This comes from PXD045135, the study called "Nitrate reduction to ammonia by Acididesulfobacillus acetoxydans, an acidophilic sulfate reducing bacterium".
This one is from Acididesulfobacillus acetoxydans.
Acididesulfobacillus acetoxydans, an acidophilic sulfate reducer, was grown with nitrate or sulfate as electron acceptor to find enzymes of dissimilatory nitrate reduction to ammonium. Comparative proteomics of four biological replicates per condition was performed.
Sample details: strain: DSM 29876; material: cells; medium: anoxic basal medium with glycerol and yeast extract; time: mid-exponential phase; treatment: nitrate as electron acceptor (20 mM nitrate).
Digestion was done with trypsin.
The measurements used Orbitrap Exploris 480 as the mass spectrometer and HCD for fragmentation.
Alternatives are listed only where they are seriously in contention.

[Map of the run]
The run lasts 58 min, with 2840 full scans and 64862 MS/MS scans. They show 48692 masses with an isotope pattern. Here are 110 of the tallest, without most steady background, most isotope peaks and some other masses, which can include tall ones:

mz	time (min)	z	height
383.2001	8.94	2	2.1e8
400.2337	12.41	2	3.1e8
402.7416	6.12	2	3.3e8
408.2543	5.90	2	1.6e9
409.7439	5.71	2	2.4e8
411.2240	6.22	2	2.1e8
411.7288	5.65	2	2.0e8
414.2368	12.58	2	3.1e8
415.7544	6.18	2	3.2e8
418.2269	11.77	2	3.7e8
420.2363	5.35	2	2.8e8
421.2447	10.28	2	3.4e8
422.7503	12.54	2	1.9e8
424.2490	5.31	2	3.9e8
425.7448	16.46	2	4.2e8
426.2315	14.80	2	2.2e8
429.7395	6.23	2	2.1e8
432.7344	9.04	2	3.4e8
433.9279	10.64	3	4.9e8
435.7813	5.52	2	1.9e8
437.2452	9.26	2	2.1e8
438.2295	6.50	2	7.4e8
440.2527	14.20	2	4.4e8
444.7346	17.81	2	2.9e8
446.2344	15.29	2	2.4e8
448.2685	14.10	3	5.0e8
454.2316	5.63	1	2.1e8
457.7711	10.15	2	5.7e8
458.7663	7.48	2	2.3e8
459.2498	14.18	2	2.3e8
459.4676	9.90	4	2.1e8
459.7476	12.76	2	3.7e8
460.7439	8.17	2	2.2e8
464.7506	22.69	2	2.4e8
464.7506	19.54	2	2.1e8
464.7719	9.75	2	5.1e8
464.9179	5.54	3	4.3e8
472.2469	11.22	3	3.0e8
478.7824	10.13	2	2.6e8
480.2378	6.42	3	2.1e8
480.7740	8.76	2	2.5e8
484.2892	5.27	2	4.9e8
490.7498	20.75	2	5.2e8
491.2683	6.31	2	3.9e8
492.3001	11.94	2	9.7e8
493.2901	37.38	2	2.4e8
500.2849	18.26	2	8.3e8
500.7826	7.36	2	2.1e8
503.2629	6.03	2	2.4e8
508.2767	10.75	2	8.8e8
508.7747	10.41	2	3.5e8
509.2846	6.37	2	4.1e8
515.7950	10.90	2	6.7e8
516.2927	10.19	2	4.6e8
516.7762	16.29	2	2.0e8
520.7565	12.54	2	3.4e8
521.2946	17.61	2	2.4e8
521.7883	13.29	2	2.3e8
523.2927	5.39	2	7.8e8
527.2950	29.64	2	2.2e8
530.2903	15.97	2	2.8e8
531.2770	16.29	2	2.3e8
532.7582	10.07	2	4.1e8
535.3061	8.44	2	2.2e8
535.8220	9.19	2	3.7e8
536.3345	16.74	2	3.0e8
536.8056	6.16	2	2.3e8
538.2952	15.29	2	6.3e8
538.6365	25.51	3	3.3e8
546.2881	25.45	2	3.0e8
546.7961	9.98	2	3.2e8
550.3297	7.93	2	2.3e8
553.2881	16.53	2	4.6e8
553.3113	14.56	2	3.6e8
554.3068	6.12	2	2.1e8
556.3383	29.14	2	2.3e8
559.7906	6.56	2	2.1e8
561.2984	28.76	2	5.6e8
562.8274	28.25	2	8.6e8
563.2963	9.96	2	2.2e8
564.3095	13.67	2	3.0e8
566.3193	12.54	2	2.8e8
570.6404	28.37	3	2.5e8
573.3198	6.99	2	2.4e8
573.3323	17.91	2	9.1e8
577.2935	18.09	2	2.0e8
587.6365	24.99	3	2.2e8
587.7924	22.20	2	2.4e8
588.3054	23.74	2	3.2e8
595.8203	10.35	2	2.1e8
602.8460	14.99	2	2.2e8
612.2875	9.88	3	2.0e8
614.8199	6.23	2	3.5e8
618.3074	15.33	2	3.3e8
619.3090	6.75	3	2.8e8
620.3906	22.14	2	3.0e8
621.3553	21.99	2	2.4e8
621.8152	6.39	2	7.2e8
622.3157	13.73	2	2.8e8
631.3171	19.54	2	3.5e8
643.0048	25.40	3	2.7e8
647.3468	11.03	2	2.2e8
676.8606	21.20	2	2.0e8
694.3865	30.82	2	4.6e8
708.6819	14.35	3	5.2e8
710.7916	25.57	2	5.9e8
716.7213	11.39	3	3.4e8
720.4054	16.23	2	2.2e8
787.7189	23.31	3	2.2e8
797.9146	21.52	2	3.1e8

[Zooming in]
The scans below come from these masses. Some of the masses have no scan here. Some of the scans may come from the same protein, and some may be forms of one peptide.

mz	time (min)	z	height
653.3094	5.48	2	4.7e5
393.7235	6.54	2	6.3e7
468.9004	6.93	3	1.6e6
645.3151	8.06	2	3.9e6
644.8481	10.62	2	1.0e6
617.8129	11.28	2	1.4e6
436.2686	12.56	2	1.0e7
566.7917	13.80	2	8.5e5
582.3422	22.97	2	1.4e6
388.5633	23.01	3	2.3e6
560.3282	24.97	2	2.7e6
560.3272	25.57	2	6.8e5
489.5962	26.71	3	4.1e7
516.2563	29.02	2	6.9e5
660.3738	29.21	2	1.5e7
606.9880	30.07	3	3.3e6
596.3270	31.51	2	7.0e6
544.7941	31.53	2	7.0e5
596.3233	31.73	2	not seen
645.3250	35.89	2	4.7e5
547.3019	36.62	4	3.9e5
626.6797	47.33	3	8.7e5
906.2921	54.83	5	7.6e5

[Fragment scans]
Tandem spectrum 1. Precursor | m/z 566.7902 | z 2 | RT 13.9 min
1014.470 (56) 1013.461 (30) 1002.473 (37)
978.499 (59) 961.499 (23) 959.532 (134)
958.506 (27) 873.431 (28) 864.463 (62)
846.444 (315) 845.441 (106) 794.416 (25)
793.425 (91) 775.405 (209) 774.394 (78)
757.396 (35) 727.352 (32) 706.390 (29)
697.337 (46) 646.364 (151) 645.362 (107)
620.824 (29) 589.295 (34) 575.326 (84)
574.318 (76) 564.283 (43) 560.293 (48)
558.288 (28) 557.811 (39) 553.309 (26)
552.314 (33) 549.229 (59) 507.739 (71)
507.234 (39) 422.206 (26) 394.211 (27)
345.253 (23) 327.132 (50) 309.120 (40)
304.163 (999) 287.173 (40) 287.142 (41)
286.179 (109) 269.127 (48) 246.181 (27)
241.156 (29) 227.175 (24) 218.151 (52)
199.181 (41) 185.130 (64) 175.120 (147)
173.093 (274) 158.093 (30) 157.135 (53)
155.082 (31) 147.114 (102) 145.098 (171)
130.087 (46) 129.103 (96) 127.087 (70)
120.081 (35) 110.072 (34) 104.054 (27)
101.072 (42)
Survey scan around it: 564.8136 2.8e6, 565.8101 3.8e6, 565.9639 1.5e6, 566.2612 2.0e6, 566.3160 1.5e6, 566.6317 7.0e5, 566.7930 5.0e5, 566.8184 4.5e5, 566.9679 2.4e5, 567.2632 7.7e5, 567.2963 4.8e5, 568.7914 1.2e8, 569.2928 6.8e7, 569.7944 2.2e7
Leading candidate: GPNASLQNGFK
Posterior probability: 0.90
Alternatives: nothing close
Ions assigned:
147.114	y_1
129.103	y_1-H2O
793.425	y_7
127.087	a_2
864.463	y_8
978.499	y_9
269.127	b_3
130.087	y_1-NH3
101.072	Q immonium
120.081	F immonium
155.082	b_2
706.390	y_6
Probable second peptide in the scan: TALAEAGGDVVK, 2+, precursor 565.81. Ions: b_2 173.093, y_2 246.181, b_3 286.179, y_3 345.253, y_7 645.362, y_9 845.441

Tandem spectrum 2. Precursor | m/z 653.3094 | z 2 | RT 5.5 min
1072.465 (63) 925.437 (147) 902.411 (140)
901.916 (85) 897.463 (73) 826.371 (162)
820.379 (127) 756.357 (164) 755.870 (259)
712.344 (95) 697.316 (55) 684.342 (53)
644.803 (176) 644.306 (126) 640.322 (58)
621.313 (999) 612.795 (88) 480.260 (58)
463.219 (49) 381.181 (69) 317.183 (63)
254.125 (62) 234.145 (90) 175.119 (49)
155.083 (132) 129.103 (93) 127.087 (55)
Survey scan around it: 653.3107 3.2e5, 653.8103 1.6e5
Leading candidate: NRAPEEEVM(+15.99)SK
Posterior probability: 0.90
Alternatives: nothing close
Ions assigned:
621.313	parent-CH4SO²⁺
644.803	parent-NH3²⁺
826.371	b_7
925.437	b_8
644.306	parent-H2O²⁺
129.103	y_1-H2O
234.145	y_2
381.181	y_3
317.183	y_3-CH4SO
1072.465	b_9
254.125	b_2-NH3
697.316	b_6
463.219	b_8²⁺

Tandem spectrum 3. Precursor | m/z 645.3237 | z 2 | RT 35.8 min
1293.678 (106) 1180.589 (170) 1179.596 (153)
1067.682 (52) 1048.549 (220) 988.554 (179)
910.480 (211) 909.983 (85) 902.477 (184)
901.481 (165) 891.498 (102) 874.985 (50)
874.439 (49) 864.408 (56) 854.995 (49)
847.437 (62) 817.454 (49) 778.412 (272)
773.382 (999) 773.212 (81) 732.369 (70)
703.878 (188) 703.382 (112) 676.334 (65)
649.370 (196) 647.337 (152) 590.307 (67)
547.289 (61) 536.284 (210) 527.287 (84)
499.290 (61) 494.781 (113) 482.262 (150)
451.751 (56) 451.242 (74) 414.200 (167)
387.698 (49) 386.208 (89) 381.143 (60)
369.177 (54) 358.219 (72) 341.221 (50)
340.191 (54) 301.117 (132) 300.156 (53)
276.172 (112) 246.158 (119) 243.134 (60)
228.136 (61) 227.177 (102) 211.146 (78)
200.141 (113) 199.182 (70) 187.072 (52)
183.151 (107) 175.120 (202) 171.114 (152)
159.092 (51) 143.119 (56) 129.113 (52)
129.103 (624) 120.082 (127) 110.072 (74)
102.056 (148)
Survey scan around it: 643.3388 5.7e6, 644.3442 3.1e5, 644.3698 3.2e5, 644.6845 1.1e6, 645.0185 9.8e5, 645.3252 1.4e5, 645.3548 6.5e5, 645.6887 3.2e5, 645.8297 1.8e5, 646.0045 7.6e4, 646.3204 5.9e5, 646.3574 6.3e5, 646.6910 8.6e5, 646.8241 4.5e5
Leading candidate: EGDPLEIFVDR
Posterior probability: 0.99
Alternatives: nothing close
Ions assigned:
778.412	y_6
536.284	y_4
175.120	y_1
649.370	y_5
988.554	y_8
102.056	a_1
120.082	F immonium
494.781	y_8²⁺
891.498	y_7
381.143	b_4-H2O
340.191	internal PLE
187.072	b_2
129.113	R immonium
Probable second peptide in the scan: LGENILLMFKPETAEAR, 3+, precursor 644.68. Ions: b_2 171.114, y_2 246.158, b_3 300.156, b_4 414.200, b_5 527.287, y_5 547.289, y_7 773.382, y_8 901.481, y_9 1048.549, y_10 1179.596

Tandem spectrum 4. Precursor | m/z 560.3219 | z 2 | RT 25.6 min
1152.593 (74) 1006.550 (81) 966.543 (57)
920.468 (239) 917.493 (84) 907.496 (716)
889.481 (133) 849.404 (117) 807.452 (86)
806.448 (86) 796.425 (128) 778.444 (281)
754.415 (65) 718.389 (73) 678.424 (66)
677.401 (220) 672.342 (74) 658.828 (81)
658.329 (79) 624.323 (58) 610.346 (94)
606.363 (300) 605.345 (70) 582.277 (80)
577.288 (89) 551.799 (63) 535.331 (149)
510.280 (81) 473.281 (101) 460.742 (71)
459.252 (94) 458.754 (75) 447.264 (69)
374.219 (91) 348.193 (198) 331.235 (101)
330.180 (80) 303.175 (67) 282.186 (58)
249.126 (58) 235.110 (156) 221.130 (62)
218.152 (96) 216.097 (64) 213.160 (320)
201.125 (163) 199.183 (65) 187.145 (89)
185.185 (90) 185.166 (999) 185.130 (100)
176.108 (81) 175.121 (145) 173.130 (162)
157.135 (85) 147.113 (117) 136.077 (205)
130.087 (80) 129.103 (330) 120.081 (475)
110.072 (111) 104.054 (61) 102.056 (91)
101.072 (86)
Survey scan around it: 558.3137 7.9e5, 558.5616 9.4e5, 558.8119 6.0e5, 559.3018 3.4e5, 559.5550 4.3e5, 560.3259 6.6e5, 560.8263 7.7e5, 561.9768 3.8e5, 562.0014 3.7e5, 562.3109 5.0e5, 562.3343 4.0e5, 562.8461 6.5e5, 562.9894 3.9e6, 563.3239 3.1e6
Leading candidate: LVETAAGFLAK
Posterior probability: 0.90
Alternatives: nothing close
Ions assigned:
185.166	a_2
907.496	y_9
120.081	F immonium
129.103	y_1-H2O
213.160	b_2
606.363	y_6
778.444	y_8
677.401	y_7
201.125	y_2-NH3
535.331	y_5
889.481	y_9-H2O
147.113	y_1
331.235	y_3
185.130	internal LA
218.152	y_2
102.056	E immonium
157.135	internal LA-CO
1006.550	y_10
130.087	y_1-NH3

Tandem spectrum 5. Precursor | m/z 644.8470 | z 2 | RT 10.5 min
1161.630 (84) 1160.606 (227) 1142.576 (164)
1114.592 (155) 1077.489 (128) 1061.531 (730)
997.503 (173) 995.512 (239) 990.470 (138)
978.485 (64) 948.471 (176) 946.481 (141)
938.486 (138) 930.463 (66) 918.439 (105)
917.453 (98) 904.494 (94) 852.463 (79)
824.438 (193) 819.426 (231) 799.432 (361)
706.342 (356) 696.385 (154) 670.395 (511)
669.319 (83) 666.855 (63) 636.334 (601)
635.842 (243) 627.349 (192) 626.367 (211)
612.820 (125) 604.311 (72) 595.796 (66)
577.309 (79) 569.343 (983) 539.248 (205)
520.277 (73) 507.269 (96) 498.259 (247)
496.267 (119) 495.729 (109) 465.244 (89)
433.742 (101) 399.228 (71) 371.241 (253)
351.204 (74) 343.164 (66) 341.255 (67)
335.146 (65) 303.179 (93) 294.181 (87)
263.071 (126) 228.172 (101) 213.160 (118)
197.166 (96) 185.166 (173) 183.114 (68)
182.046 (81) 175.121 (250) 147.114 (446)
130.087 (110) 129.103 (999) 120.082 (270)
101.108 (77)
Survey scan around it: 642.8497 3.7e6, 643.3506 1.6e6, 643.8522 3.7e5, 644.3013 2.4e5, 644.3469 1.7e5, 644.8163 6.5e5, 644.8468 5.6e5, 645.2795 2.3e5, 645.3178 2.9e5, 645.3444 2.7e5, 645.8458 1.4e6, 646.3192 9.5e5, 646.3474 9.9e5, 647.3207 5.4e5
Leading candidate: RGPNASLQNGFK
Posterior probability: 0.99
Alternatives: nothing close
Ions assigned:
129.103	y_1-H2O
636.334	parent-NH3²⁺
147.114	y_1
120.082	F immonium
498.259	b_10²⁺
635.842	parent-H2O²⁺
995.512	b_10
824.438	b_8
1142.576	b_11
1114.592	y_11-H2O
696.385	b_7
938.486	b_9
496.267	b_5
130.087	y_1-NH3
465.244	y_4
294.181	y_2
101.108	K immonium
351.204	y_3
978.485	y_9
Probable second peptide in the scan: AGVDM(+15.99)ETPTPVR, 2+, precursor 644.82. Ions: y_1 175.121, b_4 343.164, y_3 371.241, y_5 569.343, y_6 670.395, y_7 799.432

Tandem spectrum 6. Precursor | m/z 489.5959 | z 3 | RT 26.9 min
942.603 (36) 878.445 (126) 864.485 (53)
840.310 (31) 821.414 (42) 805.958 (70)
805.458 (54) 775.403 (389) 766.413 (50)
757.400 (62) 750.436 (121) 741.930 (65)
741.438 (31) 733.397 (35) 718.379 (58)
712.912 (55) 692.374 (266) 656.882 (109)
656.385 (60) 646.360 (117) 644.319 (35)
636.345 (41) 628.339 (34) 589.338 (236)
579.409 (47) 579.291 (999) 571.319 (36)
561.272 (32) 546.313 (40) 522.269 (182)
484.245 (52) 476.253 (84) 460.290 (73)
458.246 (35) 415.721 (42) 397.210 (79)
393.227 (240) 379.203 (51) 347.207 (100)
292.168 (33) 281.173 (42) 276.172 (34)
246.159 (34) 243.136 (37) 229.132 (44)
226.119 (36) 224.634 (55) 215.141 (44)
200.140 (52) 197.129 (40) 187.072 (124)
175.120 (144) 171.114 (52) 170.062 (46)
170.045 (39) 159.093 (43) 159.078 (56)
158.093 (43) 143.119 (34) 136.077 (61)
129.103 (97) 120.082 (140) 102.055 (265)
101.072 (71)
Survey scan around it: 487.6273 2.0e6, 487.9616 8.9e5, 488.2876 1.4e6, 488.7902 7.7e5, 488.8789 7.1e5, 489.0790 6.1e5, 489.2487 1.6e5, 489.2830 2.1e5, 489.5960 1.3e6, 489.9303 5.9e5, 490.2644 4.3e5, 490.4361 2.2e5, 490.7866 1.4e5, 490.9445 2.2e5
Leading candidate: KYSPIGELGEFAR
Posterior probability: 0.99
Alternatives: nothing close
Ions assigned:
579.291	y_5
775.403	b_7
692.374	y_6
102.055	E immonium
393.227	y_3
589.338	b_5
522.269	y_4
175.120	y_1
120.082	F immonium
878.445	y_8
187.072	internal GE
646.360	b_6
476.253	b_4
397.210	internal PIGE
757.400	b_7-H2O
136.077	Y immonium
159.078	internal GE-CO
171.114	internal IG
379.203	b_3
215.141	internal EL-CO
229.132	y_2-NH3
158.093	y_1-NH3
821.414	y_7
243.136	internal EL
571.319	b_5-H2O
458.246	b_4-H2O
143.119	internal IG-CO
246.159	y_2
292.168	b_2

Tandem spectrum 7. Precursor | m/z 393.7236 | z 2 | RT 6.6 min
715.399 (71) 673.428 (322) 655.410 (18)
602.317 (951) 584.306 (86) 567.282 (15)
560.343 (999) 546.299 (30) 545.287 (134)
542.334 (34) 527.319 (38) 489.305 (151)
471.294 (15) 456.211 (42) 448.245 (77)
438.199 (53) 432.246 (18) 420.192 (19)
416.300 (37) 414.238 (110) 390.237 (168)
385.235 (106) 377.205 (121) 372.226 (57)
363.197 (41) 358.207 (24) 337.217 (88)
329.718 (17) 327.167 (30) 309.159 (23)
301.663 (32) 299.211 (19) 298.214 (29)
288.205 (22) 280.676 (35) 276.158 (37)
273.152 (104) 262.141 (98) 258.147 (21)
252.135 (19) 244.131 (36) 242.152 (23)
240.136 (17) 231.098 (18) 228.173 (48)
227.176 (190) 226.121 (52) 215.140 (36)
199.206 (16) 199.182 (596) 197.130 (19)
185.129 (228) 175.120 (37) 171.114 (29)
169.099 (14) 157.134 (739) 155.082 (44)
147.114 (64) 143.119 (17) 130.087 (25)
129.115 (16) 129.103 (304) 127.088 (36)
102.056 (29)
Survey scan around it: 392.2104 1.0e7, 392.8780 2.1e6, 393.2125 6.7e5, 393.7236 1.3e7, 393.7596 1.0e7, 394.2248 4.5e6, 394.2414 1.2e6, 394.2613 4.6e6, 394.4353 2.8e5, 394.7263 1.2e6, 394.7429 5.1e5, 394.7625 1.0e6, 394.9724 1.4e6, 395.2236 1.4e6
Leading candidate: ALGPATEK
Posterior probability: 0.99
Alternatives: nothing close
Ions assigned:
602.317	y_6
157.134	a_2
129.103	y_1-H2O
185.129	b_2
377.205	y_3
273.152	y_5²⁺
584.306	y_6-H2O
448.245	y_4
715.399	y_7
147.114	y_1
226.121	internal GPA
276.158	y_2
301.663	y_6²⁺
327.167	internal GPAT
102.056	E immonium
130.087	y_1-NH3
358.207	y_7²⁺
242.152	b_3
258.147	y_2-H2O

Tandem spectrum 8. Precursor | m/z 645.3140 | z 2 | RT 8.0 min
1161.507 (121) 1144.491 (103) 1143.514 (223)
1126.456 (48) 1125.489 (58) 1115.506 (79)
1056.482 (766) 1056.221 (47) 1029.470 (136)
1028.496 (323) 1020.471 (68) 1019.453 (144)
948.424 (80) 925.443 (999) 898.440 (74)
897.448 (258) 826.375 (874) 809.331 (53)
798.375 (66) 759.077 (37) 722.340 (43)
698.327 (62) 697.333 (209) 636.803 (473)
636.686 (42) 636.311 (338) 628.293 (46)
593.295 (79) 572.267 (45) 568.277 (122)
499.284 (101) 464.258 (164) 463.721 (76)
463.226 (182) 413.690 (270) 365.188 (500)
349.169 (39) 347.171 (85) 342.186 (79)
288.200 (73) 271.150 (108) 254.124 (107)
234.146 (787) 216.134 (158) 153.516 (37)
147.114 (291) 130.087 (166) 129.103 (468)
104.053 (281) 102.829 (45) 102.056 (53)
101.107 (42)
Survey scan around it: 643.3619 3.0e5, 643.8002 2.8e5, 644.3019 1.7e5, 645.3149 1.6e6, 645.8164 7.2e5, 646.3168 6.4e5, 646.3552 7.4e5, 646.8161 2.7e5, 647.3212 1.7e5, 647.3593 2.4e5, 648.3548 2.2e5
Against scan 2, the neutral mass is about 15.99 Da lighter. Shared peaks include scan 2's b_7, b_8, b_8²⁺ and y_2. Shifted by that mass: that scan's b_9 to 1056.482, y_3 to 365.188.
Leading candidate: NRAPEEEVMSK
Posterior probability: 0.99
Alternatives: nothing close
Ions assigned:
925.443	b_8
826.375	b_7
234.146	y_2
1056.482	b_9
365.188	y_3
636.803	parent-NH3²⁺
129.103	y_1-H2O
636.311	parent-H2O²⁺
147.114	y_1
104.053	M immonium
413.690	b_7²⁺
897.448	a_8
1143.514	b_10
697.333	b_6
463.226	b_8²⁺
130.087	y_1-NH3
464.258	y_4
216.134	y_2-H2O
1019.453	y_9
568.277	b_5
271.150	b_2
254.124	b_2-NH3
347.171	y_3-H2O
948.424	y_8
593.295	y_5
342.186	b_3
798.375	a_7
1125.489	b_10-H2O
809.331	b_7-NH3
102.056	E immonium
572.267	b_10²⁺
722.340	y_6
101.107	K immonium
349.169	b_6²⁺

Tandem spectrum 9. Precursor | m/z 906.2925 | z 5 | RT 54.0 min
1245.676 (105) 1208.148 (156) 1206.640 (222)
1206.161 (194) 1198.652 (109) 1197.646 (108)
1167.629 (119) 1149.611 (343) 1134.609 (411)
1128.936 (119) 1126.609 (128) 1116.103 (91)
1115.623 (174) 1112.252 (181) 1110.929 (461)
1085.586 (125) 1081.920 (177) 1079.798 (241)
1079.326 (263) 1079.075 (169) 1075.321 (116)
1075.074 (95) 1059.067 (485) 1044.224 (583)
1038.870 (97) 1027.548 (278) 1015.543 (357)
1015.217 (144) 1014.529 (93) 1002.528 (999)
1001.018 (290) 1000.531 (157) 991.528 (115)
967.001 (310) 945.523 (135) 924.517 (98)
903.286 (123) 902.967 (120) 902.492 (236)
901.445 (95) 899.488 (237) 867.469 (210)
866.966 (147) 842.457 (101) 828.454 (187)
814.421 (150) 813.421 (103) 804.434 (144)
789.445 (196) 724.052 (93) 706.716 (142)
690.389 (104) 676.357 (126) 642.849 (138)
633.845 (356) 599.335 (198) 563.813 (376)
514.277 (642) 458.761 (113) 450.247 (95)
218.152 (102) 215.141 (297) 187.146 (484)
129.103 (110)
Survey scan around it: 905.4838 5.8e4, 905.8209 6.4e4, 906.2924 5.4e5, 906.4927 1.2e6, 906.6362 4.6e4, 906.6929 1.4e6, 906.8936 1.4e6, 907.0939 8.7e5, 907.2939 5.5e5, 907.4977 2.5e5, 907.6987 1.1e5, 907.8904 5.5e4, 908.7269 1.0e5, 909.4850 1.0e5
Leading candidate: none found

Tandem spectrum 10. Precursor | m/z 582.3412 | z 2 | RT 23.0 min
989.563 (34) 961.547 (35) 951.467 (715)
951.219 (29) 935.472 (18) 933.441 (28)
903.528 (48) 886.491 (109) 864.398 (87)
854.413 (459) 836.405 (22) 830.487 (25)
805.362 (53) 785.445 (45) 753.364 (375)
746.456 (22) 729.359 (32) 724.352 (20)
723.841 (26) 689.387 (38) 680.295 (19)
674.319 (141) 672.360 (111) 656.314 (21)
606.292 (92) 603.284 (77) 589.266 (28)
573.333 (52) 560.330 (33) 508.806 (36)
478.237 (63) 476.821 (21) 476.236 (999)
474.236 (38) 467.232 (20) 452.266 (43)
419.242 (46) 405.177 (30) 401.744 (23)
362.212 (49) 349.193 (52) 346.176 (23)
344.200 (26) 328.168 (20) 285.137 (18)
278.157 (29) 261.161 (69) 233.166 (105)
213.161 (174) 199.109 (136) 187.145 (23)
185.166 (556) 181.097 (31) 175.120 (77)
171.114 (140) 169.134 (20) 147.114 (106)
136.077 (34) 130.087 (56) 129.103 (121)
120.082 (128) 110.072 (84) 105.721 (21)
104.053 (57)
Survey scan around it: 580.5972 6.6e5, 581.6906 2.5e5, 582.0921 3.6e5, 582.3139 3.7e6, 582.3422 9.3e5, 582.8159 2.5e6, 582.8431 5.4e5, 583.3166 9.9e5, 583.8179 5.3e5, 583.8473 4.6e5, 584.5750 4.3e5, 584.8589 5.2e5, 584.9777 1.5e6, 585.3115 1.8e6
Leading candidate: FLTIGGRPFR
Posterior probability: 0.99
Alternatives: nothing close
Ions assigned:
120.082	F immonium
672.360	y_6-NH3
886.491	y_8-NH3
233.166	a_2
175.120	y_1
261.161	b_2
573.333	parent-H2O²⁺
362.212	b_3
903.528	y_8
419.242	y_3
785.445	y_7-NH3
452.266	y_8²⁺
689.387	y_6
508.806	y_9²⁺
989.563	b_9
344.200	b_3-H2O
401.744	y_7²⁺
Probable second peptide in the scan: IVPTFQEAMK, 2+, precursor 582.32. Ions: y_1 147.114, b_2 213.161, y_2 278.157, y_3 349.193, y_4 478.237, y_5 606.292, y_6 753.364, y_7 854.413, y_8 951.467

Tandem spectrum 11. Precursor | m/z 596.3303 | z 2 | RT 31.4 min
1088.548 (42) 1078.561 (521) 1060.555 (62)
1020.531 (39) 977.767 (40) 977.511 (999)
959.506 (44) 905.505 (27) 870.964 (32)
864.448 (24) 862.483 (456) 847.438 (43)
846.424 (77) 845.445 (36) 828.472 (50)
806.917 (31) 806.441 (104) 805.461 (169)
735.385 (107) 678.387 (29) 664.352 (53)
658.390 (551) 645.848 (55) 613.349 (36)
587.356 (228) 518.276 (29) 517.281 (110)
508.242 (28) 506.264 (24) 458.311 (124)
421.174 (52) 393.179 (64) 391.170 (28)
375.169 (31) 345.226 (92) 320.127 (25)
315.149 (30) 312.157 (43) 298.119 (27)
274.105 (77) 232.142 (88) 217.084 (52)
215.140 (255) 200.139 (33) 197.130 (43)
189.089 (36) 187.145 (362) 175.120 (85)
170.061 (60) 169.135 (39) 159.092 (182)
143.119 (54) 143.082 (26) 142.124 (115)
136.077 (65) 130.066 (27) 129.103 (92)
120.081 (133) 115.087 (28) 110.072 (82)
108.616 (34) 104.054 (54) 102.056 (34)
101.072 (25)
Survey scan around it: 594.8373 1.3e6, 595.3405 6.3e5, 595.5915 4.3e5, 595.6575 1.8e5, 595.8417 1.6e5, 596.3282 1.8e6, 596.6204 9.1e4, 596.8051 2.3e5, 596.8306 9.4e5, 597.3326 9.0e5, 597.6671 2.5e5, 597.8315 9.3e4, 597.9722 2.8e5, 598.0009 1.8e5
Leading candidate: ITDGFAEILGR
Posterior probability: 0.90
Alternatives: nothing close
Ions assigned:
977.511	y_9
658.390	y_6
1078.561	y_10
862.483	y_8
187.145	a_2
215.140	b_2
587.356	y_5
805.461	y_7
120.081	F immonium
458.311	y_4
345.226	y_3
232.142	y_2
175.120	y_1
274.105	internal TDG
1060.555	y_10-H2O
217.084	internal TD
421.174	internal TDGF
959.506	y_9-H2O
197.130	b_2-H2O
312.157	b_3-H2O
189.089	internal TD-CO
102.056	E immonium
320.127	internal DGF

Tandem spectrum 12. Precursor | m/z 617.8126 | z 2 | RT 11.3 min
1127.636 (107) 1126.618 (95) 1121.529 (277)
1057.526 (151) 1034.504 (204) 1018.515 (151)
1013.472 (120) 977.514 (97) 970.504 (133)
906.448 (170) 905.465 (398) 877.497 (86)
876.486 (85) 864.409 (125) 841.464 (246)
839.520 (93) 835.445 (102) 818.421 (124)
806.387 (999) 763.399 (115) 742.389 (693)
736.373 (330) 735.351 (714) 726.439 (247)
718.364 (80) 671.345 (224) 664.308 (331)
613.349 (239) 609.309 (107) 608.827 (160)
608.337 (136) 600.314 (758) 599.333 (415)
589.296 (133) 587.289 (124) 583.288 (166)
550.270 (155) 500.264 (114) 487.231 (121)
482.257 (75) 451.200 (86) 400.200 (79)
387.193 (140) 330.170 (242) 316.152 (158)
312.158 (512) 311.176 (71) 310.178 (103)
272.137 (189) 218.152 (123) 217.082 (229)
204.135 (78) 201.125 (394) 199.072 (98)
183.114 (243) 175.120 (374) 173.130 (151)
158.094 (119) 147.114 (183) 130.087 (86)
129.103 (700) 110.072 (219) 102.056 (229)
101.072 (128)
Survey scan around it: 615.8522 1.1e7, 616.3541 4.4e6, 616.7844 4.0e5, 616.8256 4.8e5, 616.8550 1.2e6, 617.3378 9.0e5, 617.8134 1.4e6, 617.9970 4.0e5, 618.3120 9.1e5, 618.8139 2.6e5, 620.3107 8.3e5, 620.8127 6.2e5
Leading candidate: ISEVAANVM(+15.99)ER
Posterior probability: 0.99
Alternatives: nothing close
Ions assigned:
806.387	y_7
600.314	y_5-CH4SO
735.351	y_6
742.389	y_7-CH4SO
312.158	b_3-H2O
905.465	y_8
201.125	b_2
175.120	y_1
664.308	y_5
1121.529	y_10
183.114	b_2-H2O
330.170	b_3
102.056	E immonium
1034.504	y_9
316.152	internal SEV
550.270	y_4
173.130	a_2
387.193	internal SEVA
970.504	y_9-CH4SO
158.094	y_1-NH3
609.309	parent-NH3²⁺
451.200	y_3
482.257	b_5-H2O
Probable second peptide in the scan: RQGGTLLITADHGNAEAK, 3+, precursor 618.00. Ions: y_1 147.114, y_2 218.152, b_5 500.264, y_6 589.296, b_6 613.349, b_8 839.520, y_10 1013.472

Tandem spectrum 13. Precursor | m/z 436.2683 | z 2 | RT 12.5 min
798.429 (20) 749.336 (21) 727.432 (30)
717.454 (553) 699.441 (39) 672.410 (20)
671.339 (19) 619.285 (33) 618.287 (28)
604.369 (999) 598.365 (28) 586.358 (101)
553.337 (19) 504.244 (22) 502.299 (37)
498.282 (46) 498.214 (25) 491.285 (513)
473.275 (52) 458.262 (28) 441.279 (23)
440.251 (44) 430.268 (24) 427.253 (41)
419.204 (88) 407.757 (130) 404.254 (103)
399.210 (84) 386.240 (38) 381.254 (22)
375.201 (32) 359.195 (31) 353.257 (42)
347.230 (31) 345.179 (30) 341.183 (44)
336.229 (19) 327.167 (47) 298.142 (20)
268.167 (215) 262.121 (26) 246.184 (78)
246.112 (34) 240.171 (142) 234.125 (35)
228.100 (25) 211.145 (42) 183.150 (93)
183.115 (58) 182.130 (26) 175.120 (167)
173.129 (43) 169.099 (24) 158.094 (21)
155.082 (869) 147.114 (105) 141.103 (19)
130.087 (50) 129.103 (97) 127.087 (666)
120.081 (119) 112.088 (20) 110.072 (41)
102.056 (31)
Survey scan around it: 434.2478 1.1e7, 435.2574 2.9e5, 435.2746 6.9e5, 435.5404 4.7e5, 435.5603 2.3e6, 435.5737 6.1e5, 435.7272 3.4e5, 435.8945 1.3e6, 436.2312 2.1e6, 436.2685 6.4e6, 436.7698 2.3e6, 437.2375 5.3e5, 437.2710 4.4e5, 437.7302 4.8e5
Leading candidate: GPILSGTVK
Posterior probability: 0.99
Alternatives: nothing close
Ions assigned:
604.369	y_6
155.082	b_2
127.087	a_2
717.454	y_7
491.285	y_5
268.167	b_3
240.171	a_3
407.757	y_8²⁺
147.114	y_1
404.254	y_4
586.358	y_6-H2O
129.103	y_1-H2O
183.150	internal PI-CO
246.184	y_2
473.275	y_5-H2O
130.087	y_1-NH3
353.257	a_4
211.145	internal PI
699.441	y_7-H2O
386.240	y_4-H2O
246.112	internal SGT
359.195	internal LSGT
347.230	y_3
345.179	internal SGTV
228.100	internal SGT-H2O
381.254	b_4

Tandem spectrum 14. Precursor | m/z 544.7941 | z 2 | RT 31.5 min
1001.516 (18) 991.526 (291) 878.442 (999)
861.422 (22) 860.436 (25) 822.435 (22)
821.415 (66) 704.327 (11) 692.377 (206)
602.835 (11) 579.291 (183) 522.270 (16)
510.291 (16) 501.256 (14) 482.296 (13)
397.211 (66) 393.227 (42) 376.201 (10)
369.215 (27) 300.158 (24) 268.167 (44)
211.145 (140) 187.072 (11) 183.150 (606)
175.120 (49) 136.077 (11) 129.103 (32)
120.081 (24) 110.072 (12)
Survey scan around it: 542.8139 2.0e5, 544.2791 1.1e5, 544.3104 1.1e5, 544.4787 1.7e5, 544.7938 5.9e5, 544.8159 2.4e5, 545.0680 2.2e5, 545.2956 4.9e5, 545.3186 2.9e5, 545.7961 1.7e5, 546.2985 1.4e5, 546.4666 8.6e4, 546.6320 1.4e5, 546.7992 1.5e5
Compared with scan 6, this peptide measures about 378.19 Da lighter. Shared peaks include that scan's y_1, y_3, y_4, y_5, y_6, y_7 and y_8. Shifted by that mass: scan 6's b_5 to 211.145 (b_2 here), b_6 to 268.167 (b_3 here), b_7 to 397.211 (b_4 here).
Leading candidate: PIGELGEFAR
Posterior probability: 0.99
Alternatives: nothing close
Ions assigned:
878.442	y_8
183.150	a_2
991.526	y_9
692.377	y_6
579.291	y_5
211.145	b_2
397.211	b_4
821.415	y_7
175.120	y_1
268.167	b_3
393.227	y_3
369.215	a_4
860.436	y_8-H2O
300.158	internal IGE
120.081	F immonium
861.422	y_8-NH3
522.270	y_4
510.291	b_5
482.296	a_5
187.072	internal GE
376.201	y_3-NH3

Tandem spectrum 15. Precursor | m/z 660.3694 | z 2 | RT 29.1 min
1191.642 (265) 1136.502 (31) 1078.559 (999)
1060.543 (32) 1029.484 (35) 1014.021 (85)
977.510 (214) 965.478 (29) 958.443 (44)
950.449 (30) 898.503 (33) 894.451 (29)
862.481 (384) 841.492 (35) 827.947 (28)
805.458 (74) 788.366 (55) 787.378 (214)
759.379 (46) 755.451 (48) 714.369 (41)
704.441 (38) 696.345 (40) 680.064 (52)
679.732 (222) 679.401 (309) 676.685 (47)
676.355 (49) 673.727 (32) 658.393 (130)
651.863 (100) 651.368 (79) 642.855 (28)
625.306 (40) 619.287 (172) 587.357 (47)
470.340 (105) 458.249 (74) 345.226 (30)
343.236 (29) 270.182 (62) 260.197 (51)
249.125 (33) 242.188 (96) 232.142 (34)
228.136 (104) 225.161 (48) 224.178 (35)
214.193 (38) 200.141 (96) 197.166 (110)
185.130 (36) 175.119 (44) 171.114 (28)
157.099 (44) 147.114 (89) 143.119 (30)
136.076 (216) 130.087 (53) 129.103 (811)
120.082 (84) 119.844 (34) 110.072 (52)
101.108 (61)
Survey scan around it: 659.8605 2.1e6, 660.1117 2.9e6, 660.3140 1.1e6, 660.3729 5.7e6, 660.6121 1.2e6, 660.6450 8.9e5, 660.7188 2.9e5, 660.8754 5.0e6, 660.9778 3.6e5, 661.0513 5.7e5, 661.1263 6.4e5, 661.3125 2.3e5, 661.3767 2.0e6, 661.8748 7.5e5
Against scan 11, this peptide measures about 128.08 Da heavier. Recurring here: that scan's y_2, y_3, y_5, y_6, y_7, y_8, y_9 and y_10.
Leading candidate: KITDGFAEILGR
Posterior probability: 0.90
Alternatives: nothing close
Ions assigned:
1078.559	y_10
862.481	y_8
1191.642	y_11
977.510	y_9
658.393	y_6
651.863	parent-NH3²⁺
242.188	b_2
120.082	F immonium
651.368	parent-H2O²⁺
805.458	y_7
101.108	a_1
225.161	b_2-NH3
587.357	y_5
175.119	y_1
214.193	a_2
224.178	b_2-H2O
232.142	y_2
1060.543	y_10-H2O
143.119	internal LG-CO
345.226	y_3
343.236	b_3
171.114	internal LG
Probable second peptide in the scan: RFEADPAYADFATM(+15.99)MVK, 3+, precursor 660.31. Ions: y_1 147.114, b_5 619.287, y_5 625.306, y_6 696.345, b_7 787.378, y_8 958.443, y_9 1029.484, b_10 1136.502

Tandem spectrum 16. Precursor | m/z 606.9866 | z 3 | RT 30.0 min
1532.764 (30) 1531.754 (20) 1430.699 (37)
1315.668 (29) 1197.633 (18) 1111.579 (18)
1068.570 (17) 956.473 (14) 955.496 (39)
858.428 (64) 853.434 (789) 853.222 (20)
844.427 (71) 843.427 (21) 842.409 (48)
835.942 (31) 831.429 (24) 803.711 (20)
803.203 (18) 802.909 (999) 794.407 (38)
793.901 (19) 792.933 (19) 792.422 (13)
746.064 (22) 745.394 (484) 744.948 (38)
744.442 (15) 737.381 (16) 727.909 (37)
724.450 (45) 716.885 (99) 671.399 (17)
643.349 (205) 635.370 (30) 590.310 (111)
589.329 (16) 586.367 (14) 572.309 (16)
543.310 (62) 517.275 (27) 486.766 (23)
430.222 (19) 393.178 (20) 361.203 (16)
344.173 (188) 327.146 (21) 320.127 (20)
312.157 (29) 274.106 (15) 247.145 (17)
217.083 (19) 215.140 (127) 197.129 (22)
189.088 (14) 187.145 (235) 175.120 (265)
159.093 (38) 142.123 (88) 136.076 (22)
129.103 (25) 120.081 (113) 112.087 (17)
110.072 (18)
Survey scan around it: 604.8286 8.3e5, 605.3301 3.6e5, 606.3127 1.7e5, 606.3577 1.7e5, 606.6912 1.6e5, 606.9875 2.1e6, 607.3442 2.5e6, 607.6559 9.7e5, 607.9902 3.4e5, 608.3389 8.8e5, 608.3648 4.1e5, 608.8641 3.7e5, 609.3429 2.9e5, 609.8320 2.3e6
Leading candidate: ITDGFAEILGRENLDR
Posterior probability: 0.99
Alternatives: nothing close
Ions assigned:
802.909	y_14²⁺
853.434	y_15²⁺
745.394	y_13²⁺
175.120	y_1
187.145	a_2
643.349	y_11²⁺
215.140	b_2
120.081	F immonium
716.885	y_12²⁺
844.427	y_15-H2O²⁺
543.310	y_9²⁺
842.409	y_7-NH3
955.496	y_8-NH3
312.157	b_3-H2O
517.275	y_4
486.766	y_8²⁺
197.129	b_2-H2O
320.127	internal DGF
217.083	internal TD
430.222	y_7²⁺
793.901	y_14-H2O²⁺
1197.633	y_10-NH3
112.087	R-NH3 immonium
274.106	internal TDG
189.088	internal TD-CO

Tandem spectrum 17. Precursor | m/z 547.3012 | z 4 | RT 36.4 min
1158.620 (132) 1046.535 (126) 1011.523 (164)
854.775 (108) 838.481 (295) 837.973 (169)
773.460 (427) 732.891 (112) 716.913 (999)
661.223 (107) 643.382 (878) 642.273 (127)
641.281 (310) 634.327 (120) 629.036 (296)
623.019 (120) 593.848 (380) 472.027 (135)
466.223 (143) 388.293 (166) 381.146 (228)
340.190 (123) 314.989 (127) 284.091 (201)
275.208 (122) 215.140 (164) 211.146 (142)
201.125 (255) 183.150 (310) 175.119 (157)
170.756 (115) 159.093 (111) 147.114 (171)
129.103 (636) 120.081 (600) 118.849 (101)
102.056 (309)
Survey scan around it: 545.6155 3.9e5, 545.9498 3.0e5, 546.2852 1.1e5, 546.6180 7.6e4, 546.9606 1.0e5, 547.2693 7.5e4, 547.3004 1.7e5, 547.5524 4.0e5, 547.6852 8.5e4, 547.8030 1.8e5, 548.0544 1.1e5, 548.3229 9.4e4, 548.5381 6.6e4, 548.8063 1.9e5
Leading candidate: EGDPLEIFVDREGEVILKK
Posterior probability: 0.99
Alternatives: nothing close
Ions assigned:
716.913	y_12²⁺
643.382	y_11²⁺
129.103	y_1-H2O
120.081	F immonium
773.460	y_13²⁺
593.848	y_10²⁺
183.150	internal PL-CO
641.281	b_6
102.056	a_1
629.036	y_16³⁺
838.481	y_14²⁺ iso1
381.146	b_4-H2O
284.091	b_3-H2O
147.114	y_1
837.973	y_14²⁺
388.293	y_3
1011.523	b_18-H2O²⁺
211.146	internal PL
472.027	y_16⁴⁺
340.190	internal PLE
275.208	y_2

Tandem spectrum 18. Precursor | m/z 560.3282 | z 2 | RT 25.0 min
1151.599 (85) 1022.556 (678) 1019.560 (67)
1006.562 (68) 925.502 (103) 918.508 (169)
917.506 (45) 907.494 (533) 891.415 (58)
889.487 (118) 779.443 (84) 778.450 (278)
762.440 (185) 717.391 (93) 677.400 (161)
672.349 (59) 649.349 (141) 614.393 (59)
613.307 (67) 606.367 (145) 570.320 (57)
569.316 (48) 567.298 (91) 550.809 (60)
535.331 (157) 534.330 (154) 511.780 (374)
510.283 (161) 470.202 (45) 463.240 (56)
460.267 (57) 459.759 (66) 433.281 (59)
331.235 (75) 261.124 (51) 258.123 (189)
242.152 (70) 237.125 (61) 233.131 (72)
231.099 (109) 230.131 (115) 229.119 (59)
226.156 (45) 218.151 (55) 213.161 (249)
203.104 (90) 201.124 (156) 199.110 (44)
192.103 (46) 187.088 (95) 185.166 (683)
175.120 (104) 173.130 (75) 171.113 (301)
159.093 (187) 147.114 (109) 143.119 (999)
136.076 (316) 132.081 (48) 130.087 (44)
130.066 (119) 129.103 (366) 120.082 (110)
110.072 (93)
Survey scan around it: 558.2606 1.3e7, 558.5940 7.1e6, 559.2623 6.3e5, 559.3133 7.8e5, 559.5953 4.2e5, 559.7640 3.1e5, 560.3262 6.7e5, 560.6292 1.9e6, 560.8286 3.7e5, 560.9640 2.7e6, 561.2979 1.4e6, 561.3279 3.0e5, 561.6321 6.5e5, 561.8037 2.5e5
Same precursor as scan 4. The peaks in common include that scan's y_2, y_3, y_5, y_6, y_7, y_8, y_9 and y_10.
Leading candidate: LVETAAGFLAK
Posterior probability: 0.99
Alternatives: nothing close
Ions assigned:
185.166	a_2
907.494	y_9
129.103	y_1-H2O
778.450	y_8
213.161	b_2
677.400	y_7
535.331	y_5
201.124	y_2-NH3
606.367	y_6
889.487	y_9-H2O
120.082	F immonium
147.114	y_1
331.235	y_3
1006.562	y_10
218.151	y_2
130.087	y_1-NH3
Probable second peptide in the scan: GIAWTEPYIDTGTKK, 3+, precursor 560.63. Ions: b_2 171.113, b_3 242.152, y_4 433.281, y_5 534.330, y_7 762.440, y_8 925.502, y_9 1022.556, y_10 1151.599

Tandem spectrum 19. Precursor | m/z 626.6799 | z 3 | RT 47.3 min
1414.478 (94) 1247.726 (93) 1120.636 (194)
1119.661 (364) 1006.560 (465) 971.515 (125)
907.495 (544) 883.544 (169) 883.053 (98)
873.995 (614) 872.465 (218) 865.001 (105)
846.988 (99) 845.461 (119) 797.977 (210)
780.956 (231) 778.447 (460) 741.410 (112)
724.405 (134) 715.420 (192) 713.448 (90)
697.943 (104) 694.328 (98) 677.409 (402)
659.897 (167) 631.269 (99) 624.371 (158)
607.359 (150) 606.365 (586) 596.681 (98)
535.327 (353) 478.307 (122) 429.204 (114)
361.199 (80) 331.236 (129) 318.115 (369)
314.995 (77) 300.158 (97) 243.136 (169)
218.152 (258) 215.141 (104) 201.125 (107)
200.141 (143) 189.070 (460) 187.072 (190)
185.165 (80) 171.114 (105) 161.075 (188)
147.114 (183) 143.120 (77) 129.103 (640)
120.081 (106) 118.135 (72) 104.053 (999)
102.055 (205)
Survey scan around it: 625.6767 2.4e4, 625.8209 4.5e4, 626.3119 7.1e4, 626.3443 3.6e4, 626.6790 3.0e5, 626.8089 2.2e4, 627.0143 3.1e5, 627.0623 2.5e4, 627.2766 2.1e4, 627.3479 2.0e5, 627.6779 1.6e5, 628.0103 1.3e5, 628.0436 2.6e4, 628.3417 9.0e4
Against scan 18, the neutral mass is about 758.38 Da heavier. Shared peaks include that scan's y_2, y_3, y_5, y_6, y_7, y_8, y_9 and y_10. Shifted by that mass: that scan's b_2 to 971.515 (b_9 here).
Leading candidate: MGELEAKLVETAAGFLAK
Posterior probability: 0.99
Alternatives: nothing close
Ions assigned:
104.053	M immonium
129.103	y_1-H2O
873.995	y_17²⁺
606.365	y_6
907.495	y_9
1006.560	y_10
778.447	y_8
189.070	b_2
677.409	y_7
318.115	b_3
1119.661	y_11
535.327	y_5
218.152	y_2
780.956	y_15²⁺
872.465	b_8
102.055	E immonium
715.420	y_14-H2O²⁺
187.072	internal GE
161.075	a_2
147.114	y_1
243.136	internal EL
659.897	y_13²⁺
624.371	y_12²⁺
200.141	y_2-H2O
724.405	y_14²⁺
331.236	y_3
971.515	b_9
478.307	y_4
845.461	y_16²⁺
429.204	internal GELE
201.125	y_2-NH3
120.081	F immonium
865.001	y_17-H2O²⁺
215.141	internal EL-CO
631.269	b_6
300.158	internal GEL
1247.726	y_12

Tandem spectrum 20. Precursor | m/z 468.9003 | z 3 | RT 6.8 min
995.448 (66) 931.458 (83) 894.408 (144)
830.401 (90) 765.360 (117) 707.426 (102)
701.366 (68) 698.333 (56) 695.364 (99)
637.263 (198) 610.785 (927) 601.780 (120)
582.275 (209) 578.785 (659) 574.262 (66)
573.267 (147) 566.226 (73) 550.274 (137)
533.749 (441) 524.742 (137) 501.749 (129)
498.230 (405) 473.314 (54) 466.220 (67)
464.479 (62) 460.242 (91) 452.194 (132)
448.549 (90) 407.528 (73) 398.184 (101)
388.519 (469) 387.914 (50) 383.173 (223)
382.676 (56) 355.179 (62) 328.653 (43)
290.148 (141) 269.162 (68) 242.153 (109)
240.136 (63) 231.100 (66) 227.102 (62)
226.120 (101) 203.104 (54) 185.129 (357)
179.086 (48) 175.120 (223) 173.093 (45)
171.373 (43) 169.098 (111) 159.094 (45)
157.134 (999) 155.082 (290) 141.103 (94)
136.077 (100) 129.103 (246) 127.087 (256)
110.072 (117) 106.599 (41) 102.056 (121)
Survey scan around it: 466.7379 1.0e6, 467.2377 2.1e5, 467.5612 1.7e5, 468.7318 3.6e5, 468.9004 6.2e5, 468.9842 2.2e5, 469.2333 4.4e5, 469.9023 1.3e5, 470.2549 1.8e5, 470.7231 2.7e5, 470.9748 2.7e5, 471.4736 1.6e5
Compared with scan 7, this peptide measures about 618.25 Da heavier. Shared peaks include scan 7's b_2 and b_3. Moved by the same mass, divided by the ion's charge: that scan's y_1 to 765.360 (y_6 here), y_2 to 894.408 (y_7 here), y_3 to 995.448 (y_8 here), y_5²⁺ to 582.275 (y_10²⁺ here), y_6²⁺ to 610.785 (y_11²⁺ here).
Leading candidate: ALGPATEKAM(+15.99)EDR
Posterior probability: 0.99
Alternatives: nothing close
Ions assigned:
157.134	a_2
610.785	y_11²⁺
578.785	y_11-CH4SO²⁺
388.519	y_10³⁺
533.749	y_9²⁺
498.230	y_8²⁺
185.129	b_2
155.082	internal GP
127.087	internal GP-CO
175.120	y_1
582.275	y_10²⁺
637.263	y_5
573.267	y_10-H2O²⁺
894.408	y_7
290.148	y_2
550.274	y_10-CH4SO²⁺
524.742	y_9-H2O²⁺
501.749	y_9-CH4SO²⁺
102.056	E immonium
601.780	y_11-H2O²⁺
765.360	y_6
169.098	internal PA
242.153	b_3
226.120	internal GPA
141.103	internal PA-CO
830.401	y_7-CH4SO
931.458	y_8-CH4SO
407.528	y_11³⁺
566.226	y_4
701.366	y_6-CH4SO
995.448	y_8
231.100	internal TE
203.104	internal TE-CO
173.093	internal AT

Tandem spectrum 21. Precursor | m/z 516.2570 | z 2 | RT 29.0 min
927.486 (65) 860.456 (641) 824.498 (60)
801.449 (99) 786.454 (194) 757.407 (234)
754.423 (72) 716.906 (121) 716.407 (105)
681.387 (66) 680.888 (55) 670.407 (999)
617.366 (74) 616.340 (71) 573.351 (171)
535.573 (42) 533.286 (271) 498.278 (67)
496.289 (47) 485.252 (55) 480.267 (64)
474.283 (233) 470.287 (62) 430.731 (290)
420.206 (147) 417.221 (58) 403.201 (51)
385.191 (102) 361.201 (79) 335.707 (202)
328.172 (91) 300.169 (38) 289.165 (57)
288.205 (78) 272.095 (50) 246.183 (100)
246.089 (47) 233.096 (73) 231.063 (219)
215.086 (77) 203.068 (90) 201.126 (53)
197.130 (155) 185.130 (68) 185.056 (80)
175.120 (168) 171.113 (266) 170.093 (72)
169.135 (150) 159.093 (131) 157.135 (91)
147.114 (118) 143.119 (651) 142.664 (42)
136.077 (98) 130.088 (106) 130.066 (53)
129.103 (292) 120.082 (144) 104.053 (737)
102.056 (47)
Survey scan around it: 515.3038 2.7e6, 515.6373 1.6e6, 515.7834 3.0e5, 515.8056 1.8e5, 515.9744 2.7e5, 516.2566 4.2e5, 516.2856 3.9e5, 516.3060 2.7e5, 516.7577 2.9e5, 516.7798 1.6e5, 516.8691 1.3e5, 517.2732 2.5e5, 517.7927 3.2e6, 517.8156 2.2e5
Leading candidate: DDMPVIWR
Posterior probability: 0.99
Alternatives: nothing close
Ions assigned:
670.407	y_5
104.053	M immonium
474.283	y_3
231.063	b_2
335.707	y_5²⁺
573.351	y_4
175.120	y_1
159.093	W immonium
801.449	y_6
328.172	internal MPV
203.068	a_2
361.201	y_2

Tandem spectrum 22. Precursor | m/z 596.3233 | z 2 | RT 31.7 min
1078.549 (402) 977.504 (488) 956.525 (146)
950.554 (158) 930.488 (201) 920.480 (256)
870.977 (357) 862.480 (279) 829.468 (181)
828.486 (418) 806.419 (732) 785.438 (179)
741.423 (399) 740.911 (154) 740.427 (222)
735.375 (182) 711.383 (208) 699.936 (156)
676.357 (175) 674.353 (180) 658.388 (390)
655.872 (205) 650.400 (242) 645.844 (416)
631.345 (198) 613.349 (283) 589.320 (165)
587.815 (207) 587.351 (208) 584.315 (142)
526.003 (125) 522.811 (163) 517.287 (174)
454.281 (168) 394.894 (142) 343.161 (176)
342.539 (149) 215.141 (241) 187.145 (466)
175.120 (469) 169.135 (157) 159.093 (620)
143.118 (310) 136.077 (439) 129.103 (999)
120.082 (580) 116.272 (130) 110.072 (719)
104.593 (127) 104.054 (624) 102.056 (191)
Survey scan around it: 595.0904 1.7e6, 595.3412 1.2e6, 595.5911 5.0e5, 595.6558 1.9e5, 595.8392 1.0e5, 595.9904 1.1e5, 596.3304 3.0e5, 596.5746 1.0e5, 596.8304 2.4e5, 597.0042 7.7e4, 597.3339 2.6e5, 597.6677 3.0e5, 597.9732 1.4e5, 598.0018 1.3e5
Same precursor as scan 11 and at about the same time. Recurring here: scan 11's b_2, y_1, y_5, y_6, y_8, y_9 and y_10.
Leading candidate: ITDGFAEILGR
Posterior probability: 0.99
Alternatives: nothing close
Ions assigned:
120.082	F immonium
977.504	y_9
175.120	y_1
187.145	a_2
1078.549	y_10
658.388	y_6
862.480	y_8
215.141	b_2
587.351	y_5
587.815	parent-NH3²⁺
102.056	E immonium

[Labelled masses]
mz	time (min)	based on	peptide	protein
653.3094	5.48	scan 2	NRAPEEEVM(+15.99)SK	fdhD
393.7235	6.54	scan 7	ALGPATEK	Stage V sporulation protein T (A0A8S0W1U2)
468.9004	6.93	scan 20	ALGPATEKAM(+15.99)EDR	Stage V sporulation protein T (A0A8S0W1U2)
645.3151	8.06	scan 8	NRAPEEEVMSK	fdhD
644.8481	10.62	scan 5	RGPNASLQNGFK	Uncharacterized protein (A0A8S0W642)
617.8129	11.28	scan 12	ISEVAANVM(+15.99)ER	Asp23 family (A0A8S0XCQ5)
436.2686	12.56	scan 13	GPILSGTVK	Iron-sulfur cluster carrier protein (A0A8S0WNR6)
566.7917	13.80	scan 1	GPNASLQNGFK	Uncharacterized protein (A0A8S0W642)
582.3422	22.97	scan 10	FLTIGGRPFR	Ferredoxin hydrogenase (A0A8S0WEJ3)
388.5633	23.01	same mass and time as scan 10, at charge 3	FLTIGGRPFR	Ferredoxin hydrogenase (A0A8S0WEJ3)
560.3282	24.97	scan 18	LVETAAGFLAK	Stage V sporulation protein T (A0A8S0W1U2)
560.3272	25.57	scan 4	LVETAAGFLAK	Stage V sporulation protein T (A0A8S0W1U2)
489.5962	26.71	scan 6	KYSPIGELGEFAR	Stage V sporulation protein T (A0A8S0W1U2)
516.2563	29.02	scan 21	DDMPVIWR	Iron-sulfur cluster carrier protein (A0A8S0WNR6)
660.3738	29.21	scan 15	KITDGFAEILGR	Asp23 family (A0A8S0XCQ5)
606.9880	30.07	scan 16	ITDGFAEILGRENLDR	Asp23 family (A0A8S0XCQ5)
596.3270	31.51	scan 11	ITDGFAEILGR	Asp23 family (A0A8S0XCQ5)
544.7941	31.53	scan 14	PIGELGEFAR	Stage V sporulation protein T (A0A8S0W1U2)
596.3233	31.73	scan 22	ITDGFAEILGR	Asp23 family (A0A8S0XCQ5)
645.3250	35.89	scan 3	EGDPLEIFVDR	Stage V sporulation protein T (A0A8S0W1U2)
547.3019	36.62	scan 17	EGDPLEIFVDREGEVILKK	Stage V sporulation protein T (A0A8S0W1U2)
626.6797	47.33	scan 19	MGELEAKLVETAAGFLAK	Stage V sporulation protein T (A0A8S0W1U2)
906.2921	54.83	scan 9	unknown	-

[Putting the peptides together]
- Scans 1 and 5: 2 peptides of Uncharacterized protein (DEACI_0091, A0A8S0W642). These scans cover residues 49-60 of its 140 residues.
- Scans 3, 4, 6, 7, 14, 17, 18, 19 and 20: 8 peptides of Stage V sporulation protein T (DEACI_0532, A0A8S0W1U2). These scans cover residues 30-60, 97-109 and 166-183 of its 187 residues.
- Scans 11, 12, 15, 16 and 22: 4 peptides of Asp23 family (DEACI_0845, A0A8S0XCQ5). These scans cover residues 40-56 and 81-91 of its 118 residues.
- Scans 13 and 21: 2 peptides of Iron-sulfur cluster carrier protein (DEACI_2121, A0A8S0WNR6). These scans cover residues 103-119 of its 268 residues.